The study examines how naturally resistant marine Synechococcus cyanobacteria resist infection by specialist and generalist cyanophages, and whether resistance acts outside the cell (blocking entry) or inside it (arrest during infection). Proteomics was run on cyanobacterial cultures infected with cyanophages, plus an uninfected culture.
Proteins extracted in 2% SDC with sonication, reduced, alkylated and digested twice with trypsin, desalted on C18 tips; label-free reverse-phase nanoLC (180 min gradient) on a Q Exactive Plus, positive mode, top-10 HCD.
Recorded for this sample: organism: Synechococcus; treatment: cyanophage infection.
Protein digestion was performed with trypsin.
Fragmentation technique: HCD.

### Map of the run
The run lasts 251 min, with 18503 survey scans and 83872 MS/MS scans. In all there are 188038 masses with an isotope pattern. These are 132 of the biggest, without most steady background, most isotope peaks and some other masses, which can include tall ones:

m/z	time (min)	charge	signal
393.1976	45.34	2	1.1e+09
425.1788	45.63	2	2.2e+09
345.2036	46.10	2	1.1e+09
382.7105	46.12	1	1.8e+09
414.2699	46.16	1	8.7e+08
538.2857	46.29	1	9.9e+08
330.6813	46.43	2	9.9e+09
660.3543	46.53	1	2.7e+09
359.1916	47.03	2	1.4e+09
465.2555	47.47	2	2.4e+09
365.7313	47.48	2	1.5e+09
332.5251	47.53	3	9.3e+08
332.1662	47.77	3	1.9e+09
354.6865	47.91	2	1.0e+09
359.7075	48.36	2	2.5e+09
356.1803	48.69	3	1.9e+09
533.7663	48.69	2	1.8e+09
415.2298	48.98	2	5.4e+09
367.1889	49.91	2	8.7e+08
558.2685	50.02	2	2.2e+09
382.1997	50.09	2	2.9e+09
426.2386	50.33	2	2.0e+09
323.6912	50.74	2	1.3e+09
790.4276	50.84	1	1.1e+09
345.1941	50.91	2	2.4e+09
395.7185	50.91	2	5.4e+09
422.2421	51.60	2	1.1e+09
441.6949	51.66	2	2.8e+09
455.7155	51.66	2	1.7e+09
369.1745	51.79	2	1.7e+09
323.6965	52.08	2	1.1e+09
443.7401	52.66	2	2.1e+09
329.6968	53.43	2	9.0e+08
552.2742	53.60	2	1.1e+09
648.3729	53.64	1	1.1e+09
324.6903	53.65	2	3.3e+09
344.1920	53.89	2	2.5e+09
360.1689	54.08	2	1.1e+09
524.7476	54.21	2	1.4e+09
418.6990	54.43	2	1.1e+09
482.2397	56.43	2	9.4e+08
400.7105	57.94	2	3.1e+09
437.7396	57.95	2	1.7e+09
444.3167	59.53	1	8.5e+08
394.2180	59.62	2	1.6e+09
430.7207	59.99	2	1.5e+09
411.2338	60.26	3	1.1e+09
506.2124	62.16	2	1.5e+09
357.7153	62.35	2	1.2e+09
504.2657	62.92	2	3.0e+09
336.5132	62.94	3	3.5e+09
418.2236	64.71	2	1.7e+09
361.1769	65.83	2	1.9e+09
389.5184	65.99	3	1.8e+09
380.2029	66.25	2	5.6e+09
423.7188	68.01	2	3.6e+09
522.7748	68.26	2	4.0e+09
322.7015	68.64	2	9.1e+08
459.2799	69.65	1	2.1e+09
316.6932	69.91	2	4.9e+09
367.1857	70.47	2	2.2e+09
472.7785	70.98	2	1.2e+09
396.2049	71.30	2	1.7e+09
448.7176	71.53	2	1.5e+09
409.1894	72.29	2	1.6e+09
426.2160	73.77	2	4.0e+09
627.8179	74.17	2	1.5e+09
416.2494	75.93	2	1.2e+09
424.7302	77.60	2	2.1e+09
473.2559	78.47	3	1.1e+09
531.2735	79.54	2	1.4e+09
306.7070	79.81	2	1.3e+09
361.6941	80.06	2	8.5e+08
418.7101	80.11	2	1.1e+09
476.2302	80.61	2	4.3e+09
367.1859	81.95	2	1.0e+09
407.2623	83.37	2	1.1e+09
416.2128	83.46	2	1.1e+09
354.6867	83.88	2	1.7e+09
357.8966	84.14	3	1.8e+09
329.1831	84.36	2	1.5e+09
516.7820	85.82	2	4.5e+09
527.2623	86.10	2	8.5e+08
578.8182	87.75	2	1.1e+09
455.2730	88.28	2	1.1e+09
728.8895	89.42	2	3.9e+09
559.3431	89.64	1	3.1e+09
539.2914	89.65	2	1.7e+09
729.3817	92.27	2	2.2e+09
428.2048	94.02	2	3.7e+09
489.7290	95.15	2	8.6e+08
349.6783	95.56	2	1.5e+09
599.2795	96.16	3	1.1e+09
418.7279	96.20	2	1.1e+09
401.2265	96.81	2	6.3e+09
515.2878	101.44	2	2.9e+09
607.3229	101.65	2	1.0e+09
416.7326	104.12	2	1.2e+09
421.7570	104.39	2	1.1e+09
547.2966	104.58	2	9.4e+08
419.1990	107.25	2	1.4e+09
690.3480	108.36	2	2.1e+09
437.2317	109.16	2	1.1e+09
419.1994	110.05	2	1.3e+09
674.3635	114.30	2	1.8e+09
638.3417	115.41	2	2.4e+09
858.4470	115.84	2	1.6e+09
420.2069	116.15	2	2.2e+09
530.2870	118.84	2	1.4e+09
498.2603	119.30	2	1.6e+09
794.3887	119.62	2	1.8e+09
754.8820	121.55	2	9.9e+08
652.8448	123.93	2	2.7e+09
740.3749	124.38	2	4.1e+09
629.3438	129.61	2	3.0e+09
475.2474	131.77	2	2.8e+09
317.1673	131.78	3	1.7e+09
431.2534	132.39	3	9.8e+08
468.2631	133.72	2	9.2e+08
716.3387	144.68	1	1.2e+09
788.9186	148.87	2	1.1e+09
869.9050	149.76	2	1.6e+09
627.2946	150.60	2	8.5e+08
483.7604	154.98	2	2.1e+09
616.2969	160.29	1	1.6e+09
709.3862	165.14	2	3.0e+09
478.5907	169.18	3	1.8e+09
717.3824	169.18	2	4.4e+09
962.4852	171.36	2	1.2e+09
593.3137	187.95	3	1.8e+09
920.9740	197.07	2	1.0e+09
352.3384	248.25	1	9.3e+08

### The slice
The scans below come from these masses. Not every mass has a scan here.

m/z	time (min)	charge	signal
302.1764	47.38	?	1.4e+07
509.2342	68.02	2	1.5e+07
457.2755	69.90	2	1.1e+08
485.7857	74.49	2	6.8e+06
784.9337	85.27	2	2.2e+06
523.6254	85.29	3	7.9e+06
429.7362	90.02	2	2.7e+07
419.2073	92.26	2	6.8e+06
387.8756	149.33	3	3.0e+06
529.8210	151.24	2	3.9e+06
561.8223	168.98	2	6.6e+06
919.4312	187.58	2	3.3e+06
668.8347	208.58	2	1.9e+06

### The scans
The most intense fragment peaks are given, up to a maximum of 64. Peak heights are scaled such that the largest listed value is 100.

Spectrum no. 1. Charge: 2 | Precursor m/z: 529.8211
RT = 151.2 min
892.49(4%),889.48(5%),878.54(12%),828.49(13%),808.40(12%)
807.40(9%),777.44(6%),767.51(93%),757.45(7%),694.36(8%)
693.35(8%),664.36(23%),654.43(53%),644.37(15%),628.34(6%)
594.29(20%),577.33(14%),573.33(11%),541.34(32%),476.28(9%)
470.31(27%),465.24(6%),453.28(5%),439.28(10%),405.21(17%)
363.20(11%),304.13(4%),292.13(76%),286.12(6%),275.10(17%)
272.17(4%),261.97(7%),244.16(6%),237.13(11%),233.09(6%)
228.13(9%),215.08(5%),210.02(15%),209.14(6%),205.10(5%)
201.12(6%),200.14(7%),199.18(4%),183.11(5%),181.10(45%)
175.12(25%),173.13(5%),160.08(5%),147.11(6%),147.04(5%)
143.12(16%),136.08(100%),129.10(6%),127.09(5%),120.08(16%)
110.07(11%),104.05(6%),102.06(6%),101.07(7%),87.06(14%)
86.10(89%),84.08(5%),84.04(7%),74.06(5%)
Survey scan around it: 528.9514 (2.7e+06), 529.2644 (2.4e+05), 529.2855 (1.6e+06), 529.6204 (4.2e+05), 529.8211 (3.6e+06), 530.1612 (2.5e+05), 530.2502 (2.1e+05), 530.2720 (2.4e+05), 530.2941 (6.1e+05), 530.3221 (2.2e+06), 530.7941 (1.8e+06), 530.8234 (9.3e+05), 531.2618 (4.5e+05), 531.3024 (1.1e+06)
Rank 1: YQLLAPVVR
Est. probability: 99%
Peak identities: immonium Q-NH3 (84.04) | immonium L/I (86.10) | immonium Q (101.07) | immonium Y (136.08) | y1 (175.12) | b2-NH3 (275.10) | b2 (292.13) | b3 (405.21) | y4-NH3 (453.28) | y4 (470.31) | y5 (541.34) | y6 (654.43) | y7 (767.51) | y8-NH3 (878.54)
Apparently also in the isolation window: HVLDEVNLSTLSTR [z=3] - b2 (237.13) | y3 (363.20) | b4 (465.24) | y4 (476.28) | y5 (577.33) | b5 (594.29) | y6 (664.36) | b6 (693.35) | y7 (777.44) | b7 (807.40)

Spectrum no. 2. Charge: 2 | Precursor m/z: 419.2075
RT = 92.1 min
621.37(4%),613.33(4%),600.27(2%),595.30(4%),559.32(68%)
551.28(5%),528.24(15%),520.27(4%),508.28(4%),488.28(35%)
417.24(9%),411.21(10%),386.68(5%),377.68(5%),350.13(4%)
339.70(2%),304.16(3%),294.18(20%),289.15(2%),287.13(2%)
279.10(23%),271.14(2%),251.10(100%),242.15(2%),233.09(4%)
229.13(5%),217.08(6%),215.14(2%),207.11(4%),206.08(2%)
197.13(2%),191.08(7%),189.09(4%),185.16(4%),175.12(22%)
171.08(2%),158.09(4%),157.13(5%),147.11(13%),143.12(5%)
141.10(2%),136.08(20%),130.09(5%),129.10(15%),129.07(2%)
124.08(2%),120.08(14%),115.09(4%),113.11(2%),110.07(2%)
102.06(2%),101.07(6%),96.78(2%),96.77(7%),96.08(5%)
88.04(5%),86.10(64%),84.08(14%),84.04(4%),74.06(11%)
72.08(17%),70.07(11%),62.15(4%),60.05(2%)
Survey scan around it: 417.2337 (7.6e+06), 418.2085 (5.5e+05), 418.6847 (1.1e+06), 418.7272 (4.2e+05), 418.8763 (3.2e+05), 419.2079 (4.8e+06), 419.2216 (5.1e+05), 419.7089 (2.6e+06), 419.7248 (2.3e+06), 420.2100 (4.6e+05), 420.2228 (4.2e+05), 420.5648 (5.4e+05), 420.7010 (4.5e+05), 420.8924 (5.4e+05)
Rank 1: DYAALER
Est. probability: 99%
Peak identities: immonium E-H2O (84.04) | immonium L/I (86.10) | a1 (88.04) | immonium E (102.06) | immonium Y (136.08) | y1-NH3 (158.09) | y1 (175.12) | a2 (251.10) | b2 (279.10) | y2-NH3 (287.13) | y2 (304.16) | b3 (350.13) | y3 (417.24) | y4 (488.28) | y5 (559.32)

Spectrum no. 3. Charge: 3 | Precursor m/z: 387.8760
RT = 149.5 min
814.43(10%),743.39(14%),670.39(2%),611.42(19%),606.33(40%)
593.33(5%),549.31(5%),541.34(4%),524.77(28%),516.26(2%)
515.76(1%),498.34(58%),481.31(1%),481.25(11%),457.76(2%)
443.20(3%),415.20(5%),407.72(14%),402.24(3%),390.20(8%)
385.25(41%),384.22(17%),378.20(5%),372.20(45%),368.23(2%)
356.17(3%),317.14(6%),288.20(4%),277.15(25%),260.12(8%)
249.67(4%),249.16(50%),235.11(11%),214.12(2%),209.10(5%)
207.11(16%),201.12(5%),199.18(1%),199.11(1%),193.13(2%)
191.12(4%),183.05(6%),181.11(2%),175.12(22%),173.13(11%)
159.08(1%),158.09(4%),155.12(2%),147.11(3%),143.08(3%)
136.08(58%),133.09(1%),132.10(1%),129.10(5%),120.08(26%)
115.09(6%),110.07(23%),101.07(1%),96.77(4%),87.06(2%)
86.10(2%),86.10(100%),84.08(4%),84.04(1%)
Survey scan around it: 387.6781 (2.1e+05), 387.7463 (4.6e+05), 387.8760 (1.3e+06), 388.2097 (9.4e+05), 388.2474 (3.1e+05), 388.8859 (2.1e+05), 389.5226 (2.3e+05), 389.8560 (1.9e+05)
Rank 1: LSFAHGFNIR
Est. probability: 99%
Peak identities: immonium L/I (86.10) | immonium N (87.06) | immonium H (110.07) | immonium F (120.08) | y1-NH3 (158.09) | a2 (173.13) | y1 (175.12) | AH-CO internal (181.11) | b2 (201.12) | SF-CO internal (207.11) | AH internal (209.10) | SF internal (235.11) | y2 (288.20) | FAH internal (356.17) | y6²⁺ (372.20) | y3 (402.24) | y7²⁺ (407.72) | SFAH internal (443.20) | y8²⁺ (481.25) | y9-H2O²⁺ (515.76) | y9-H2O²⁺ isotope (516.26) | y9²⁺ (524.77) | y4 (549.31) | y5 (606.33) | y6 (743.39) | y7 (814.43)

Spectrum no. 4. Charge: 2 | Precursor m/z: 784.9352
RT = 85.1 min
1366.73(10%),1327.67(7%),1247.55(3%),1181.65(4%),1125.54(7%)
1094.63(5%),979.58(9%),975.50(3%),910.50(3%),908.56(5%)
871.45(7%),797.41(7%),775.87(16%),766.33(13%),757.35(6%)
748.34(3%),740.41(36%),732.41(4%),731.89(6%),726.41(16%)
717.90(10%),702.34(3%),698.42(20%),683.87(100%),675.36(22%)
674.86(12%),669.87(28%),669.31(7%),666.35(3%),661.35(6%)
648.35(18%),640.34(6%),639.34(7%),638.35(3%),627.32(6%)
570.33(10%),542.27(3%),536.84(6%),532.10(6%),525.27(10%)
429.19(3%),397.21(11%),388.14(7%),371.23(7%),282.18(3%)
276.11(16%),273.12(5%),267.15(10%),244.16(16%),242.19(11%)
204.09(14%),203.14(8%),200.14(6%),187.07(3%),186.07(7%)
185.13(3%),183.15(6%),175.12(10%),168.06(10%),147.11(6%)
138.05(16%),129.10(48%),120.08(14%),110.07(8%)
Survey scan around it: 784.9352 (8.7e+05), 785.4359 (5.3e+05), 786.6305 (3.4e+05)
Rank 1: IKEQAKPIADSNAIA
Est. probability: 98%
Peak identities: y2-H2O (185.13) | AD internal (187.07) | AK internal (200.14) | y2 (203.14) | b2 (242.19) | SNA internal (273.12) | PIA internal (282.18) | b3 (371.23) | ADSN internal (388.14) | PIAD internal (397.21) | b5 (570.33) | b12-H2O²⁺ (639.34) | b12²⁺ (648.35) | b13-H2O²⁺ (674.86) | b13-NH3²⁺ (675.36) | b13²⁺ (683.87) | b6 (698.42) | b14-NH3²⁺ (731.89) | b14²⁺ (740.41) | y9 (871.45) | b8 (908.56) | b9 (979.58) | b10 (1094.63) | b11 (1181.65) | y13 (1327.67) | b13 (1366.73)

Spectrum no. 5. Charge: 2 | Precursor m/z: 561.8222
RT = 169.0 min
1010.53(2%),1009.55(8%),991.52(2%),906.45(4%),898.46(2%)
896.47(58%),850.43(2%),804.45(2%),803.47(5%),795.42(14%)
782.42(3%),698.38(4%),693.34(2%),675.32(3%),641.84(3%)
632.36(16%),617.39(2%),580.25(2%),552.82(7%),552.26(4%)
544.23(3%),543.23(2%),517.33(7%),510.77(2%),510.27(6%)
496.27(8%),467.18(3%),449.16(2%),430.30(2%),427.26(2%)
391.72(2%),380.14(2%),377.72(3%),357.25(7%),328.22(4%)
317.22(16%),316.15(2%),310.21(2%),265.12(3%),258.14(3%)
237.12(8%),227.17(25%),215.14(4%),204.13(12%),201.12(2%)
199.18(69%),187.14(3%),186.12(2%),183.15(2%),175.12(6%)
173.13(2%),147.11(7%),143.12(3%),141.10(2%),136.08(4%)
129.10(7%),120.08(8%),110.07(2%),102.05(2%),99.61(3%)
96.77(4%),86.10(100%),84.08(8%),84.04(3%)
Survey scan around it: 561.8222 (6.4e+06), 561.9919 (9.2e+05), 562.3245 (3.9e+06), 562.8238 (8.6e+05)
Rank 1: LLTYDSILGK
Est. probability: 99%
Peak identities: immonium K-NH3 (84.08) | immonium L/I (86.10) | y1-H2O (129.10) | immonium Y (136.08) | y1 (147.11) | SI-CO internal (173.13) | y2-H2O (186.12) | LT-CO internal (187.14) | a2 (199.18) | SI internal (201.12) | y2 (204.13) | LT internal (215.14) | b2 (227.17) | TY-CO internal (237.12) | TY internal (265.12) | b3-H2O (310.21) | DSI internal (316.15) | y3 (317.22) | b3 (328.22) | TYD internal (380.14) | y4 (430.30) | TYDS internal (467.18) | y9-H2O²⁺ (496.27) | y5 (517.33) | parent-H2O²⁺ (552.82) | y6 (632.36) | b6 (693.34) | y7 (795.42) | y8 (896.47) | y9 (1009.55)

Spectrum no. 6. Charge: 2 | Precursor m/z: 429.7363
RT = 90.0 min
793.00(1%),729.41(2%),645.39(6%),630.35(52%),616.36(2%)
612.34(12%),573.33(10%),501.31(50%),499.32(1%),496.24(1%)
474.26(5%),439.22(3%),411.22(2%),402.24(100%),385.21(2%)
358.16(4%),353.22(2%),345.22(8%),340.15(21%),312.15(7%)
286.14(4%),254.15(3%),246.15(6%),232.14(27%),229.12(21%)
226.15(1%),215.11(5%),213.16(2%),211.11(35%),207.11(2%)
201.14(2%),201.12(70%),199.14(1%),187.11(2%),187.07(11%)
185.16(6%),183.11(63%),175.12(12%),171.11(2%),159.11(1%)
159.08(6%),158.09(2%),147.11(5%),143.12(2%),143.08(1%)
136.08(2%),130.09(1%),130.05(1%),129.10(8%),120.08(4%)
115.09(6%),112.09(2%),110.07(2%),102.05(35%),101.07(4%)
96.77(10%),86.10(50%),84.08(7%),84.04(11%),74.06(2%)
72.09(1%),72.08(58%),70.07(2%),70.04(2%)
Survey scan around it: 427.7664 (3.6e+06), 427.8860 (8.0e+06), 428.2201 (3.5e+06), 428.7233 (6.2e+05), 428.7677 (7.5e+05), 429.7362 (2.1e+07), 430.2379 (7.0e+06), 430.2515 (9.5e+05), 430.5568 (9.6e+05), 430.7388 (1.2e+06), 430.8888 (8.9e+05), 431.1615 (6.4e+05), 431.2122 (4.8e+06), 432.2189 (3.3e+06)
Rank 1: EVEVGLGR
Est. probability: 99%
Peak identities: immonium V (72.08) | immonium E-H2O (84.04) | immonium L/I (86.10) | a1 (102.05) | immonium R-NH3 (112.09) | GL-CO internal (143.12) | y1-NH3 (158.09) | GL internal (171.11) | y1 (175.12) | a2 (201.12) | b2-H2O (211.11) | y2-NH3 (215.11) | b2 (229.12) | y2 (232.14) | EVG internal (286.14) | b3-H2O (340.15) | y3 (345.22) | b3 (358.16) | y4 (402.24) | b4-H2O (439.22) | b5-H2O (496.24) | y5 (501.31) | y6-H2O (612.34) | y6 (630.35)

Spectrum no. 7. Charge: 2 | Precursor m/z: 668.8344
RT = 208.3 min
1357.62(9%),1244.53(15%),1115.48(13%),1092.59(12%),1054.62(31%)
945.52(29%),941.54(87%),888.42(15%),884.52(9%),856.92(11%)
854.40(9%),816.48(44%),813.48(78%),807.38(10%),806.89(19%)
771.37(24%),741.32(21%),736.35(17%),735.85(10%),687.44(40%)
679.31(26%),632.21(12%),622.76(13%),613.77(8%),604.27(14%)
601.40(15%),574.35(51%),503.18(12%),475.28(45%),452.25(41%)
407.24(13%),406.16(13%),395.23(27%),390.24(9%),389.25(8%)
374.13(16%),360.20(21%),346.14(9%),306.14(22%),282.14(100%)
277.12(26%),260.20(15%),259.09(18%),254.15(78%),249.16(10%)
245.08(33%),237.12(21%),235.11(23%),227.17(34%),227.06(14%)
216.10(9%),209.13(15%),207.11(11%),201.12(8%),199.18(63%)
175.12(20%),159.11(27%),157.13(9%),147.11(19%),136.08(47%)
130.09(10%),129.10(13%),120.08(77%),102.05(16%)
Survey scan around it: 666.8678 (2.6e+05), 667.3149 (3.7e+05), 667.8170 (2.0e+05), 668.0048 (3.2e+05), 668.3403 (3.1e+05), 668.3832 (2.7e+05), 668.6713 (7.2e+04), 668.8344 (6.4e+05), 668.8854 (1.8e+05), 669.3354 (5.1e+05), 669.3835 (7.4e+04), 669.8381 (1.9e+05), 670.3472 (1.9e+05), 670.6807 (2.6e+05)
Rank 1: EDFEEIVSQLK
Est. probability: 99%
Peak identities: a1 (102.05) | immonium F (120.08) | y1-H2O (129.10) | y1-NH3 (130.09) | y1 (147.11) | b2-H2O (227.06) | b2 (245.08) | y2 (260.20) | b3-H2O (374.13) | FEE internal (406.16) | y4 (475.28) | b4-H2O (503.18) | y5 (574.35) | b5-H2O (632.21) | y6 (687.44) | y7 (816.48) | y8 (945.52) | y9 (1092.59)

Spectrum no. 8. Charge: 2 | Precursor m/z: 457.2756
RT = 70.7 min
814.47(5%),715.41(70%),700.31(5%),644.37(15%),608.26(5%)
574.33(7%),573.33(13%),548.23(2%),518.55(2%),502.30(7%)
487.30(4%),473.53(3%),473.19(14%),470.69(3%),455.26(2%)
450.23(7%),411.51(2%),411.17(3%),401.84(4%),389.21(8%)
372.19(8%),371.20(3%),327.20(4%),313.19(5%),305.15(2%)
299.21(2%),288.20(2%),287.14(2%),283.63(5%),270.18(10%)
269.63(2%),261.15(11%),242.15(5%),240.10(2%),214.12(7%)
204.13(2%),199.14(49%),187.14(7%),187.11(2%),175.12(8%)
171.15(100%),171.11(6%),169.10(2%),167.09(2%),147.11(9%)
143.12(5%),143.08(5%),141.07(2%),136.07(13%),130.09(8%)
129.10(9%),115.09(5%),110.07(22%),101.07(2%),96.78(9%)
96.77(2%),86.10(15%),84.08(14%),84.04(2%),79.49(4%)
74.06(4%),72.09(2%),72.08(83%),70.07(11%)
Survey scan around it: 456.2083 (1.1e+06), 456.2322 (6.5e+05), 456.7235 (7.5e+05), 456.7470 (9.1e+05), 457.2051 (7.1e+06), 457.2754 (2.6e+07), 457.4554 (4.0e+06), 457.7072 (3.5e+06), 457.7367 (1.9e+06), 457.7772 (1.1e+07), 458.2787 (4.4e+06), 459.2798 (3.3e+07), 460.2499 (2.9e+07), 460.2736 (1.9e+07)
Rank 1: VVAAALQNK
Est. probability: 99%
Peak identities: immonium V (72.08) | immonium Q-NH3 (84.04) | immonium K-NH3 (84.08) | immonium L/I (86.10) | immonium Q (101.07) | AA-CO internal (115.09) | y1-H2O (129.10) | y1-NH3 (130.09) | AA internal (143.08) | VA-CO internal (143.12) | y1 (147.11) | VA internal (171.11) | a2 (171.15) | b2 (199.14) | AAA internal (214.12) | LQ internal (242.15) | y2 (261.15) | b3 (270.18) | ALQ internal (313.19) | AAAL internal (327.20) | y3-H2O (371.20) | y3-NH3 (372.19) | y3 (389.21) | y4 (502.30) | y5 (573.33) | y6 (644.37) | y7 (715.41) | y8 (814.47)

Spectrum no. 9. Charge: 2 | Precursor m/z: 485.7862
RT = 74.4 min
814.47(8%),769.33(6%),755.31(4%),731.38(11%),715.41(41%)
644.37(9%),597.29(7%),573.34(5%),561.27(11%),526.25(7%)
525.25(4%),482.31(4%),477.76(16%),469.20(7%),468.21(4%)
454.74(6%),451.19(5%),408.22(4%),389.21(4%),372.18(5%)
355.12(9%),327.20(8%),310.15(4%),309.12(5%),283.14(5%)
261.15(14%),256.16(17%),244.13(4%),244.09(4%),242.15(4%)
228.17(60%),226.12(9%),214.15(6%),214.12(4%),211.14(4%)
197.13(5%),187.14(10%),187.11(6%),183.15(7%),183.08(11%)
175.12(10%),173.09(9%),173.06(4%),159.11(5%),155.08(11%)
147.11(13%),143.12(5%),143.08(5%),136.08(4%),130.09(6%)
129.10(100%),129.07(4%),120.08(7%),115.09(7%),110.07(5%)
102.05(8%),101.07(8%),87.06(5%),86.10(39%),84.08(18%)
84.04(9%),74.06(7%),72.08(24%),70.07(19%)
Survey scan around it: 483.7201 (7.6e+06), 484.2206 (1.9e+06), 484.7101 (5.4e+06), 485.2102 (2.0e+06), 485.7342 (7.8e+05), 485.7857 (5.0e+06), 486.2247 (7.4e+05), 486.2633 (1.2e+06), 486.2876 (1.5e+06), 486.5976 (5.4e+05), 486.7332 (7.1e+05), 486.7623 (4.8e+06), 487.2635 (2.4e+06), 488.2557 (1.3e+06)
Compared with scan 8, the neutral mass is about 57.02 Da heavier. The peaks in common include scan 8's y1, y2, y3, y5, y6, y7 and y8. Shifted by that mass: that scan's b2 to 256.16, b3 to 327.20.
Rank 1: (cam)-VVAAALQNK
Est. probability: 85%
Peak identities: immonium V (72.08) | immonium Q-NH3 (84.04) | immonium K-NH3 (84.08) | immonium L/I (86.10) | immonium N (87.06) | immonium Q (101.07) | AA-CO internal (115.09) | a1 (129.10) | y1-NH3 (130.09) | AA internal (143.08) | y1 (147.11) | AAA internal (214.12) | LQ-CO internal (214.15) | a2 (228.17) | LQ internal (242.15) | y2-NH3 (244.13) | b2 (256.16) | y2 (261.15) | b3 (327.20) | y3-NH3 (372.18) | y3 (389.21) | y5 (573.34) | y6 (644.37) | y7 (715.41) | y8 (814.47)

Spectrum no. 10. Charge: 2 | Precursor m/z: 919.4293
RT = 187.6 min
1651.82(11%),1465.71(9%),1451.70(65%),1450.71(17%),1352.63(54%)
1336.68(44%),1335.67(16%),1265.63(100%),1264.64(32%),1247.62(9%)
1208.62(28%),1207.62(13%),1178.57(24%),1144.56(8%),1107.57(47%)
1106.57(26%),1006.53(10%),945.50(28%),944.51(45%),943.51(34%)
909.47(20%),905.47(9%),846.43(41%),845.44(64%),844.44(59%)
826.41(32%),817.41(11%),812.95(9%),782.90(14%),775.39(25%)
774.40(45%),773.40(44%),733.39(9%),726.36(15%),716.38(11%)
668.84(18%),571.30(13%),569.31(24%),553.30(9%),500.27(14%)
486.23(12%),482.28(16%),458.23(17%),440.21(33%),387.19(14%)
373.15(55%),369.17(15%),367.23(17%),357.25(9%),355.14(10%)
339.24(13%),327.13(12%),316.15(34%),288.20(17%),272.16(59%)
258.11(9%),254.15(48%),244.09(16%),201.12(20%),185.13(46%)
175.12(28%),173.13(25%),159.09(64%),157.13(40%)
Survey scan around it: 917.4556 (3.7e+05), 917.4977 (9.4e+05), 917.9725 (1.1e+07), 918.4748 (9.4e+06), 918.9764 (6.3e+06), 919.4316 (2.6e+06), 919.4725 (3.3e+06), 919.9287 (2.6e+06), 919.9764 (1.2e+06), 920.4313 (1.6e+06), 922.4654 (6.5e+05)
Rank 1: ADWLSSGDTTAC(cam)LEALK
Est. probability: 90%
Peak identities: immonium W (159.09) | b3-H2O (355.14) | b3 (373.15) | b4 (486.23) | y6 (733.39) | y8 (905.47) | y9 (1006.53) | y11 (1178.57) | y13 (1352.63) | y14 (1465.71)

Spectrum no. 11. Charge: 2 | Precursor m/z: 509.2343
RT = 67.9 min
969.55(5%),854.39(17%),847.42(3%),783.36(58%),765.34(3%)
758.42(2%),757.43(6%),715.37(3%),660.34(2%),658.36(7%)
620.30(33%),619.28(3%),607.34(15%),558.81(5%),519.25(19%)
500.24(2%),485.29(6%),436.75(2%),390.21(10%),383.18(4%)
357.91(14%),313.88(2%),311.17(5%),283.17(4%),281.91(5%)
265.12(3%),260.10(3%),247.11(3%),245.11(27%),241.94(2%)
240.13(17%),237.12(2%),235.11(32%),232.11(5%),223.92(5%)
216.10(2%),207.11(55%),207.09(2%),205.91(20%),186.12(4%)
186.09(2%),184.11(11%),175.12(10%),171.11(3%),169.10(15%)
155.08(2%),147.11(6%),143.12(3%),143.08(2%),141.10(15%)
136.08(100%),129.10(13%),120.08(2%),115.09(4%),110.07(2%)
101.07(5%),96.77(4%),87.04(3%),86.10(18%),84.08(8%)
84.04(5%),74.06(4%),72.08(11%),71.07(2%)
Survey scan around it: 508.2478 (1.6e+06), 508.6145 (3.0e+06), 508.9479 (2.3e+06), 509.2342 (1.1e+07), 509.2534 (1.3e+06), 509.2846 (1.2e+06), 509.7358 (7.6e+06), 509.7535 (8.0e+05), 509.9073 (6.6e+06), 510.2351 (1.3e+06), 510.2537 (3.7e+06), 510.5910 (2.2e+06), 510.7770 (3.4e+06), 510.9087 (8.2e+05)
Rank 1: YAYTESQR
Est. probability: 99%
Peak identities: immonium T (74.06) | immonium E-H2O (84.04) | immonium Q (101.07) | immonium Y (136.08) | y1 (175.12) | a2 (207.11) | SQ internal (216.10) | b2 (235.11) | YT-CO internal (237.12) | YT-H2O internal (247.11) | YT internal (265.12) | y6-H2O²⁺ (383.18) | y3 (390.21) | y4 (519.25) | y5 (620.30) | y6-H2O (765.34) | y6 (783.36) | y7 (854.39)

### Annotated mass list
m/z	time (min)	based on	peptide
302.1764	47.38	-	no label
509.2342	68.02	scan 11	YAYTESQR
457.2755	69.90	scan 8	VVAAALQNK
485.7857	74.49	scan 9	(cam)-VVAAALQNK
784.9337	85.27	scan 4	IKEQAKPIADSNAIA
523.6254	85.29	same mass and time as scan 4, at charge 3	IKEQAKPIADSNAIA
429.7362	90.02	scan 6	EVEVGLGR
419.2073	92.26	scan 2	DYAALER
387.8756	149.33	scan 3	LSFAHGFNIR
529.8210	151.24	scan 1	YQLLAPVVR
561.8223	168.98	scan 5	LLTYDSILGK
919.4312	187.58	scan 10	ADWLSSGDTTAC(cam)LEALK
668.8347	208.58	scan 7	EDFEEIVSQLK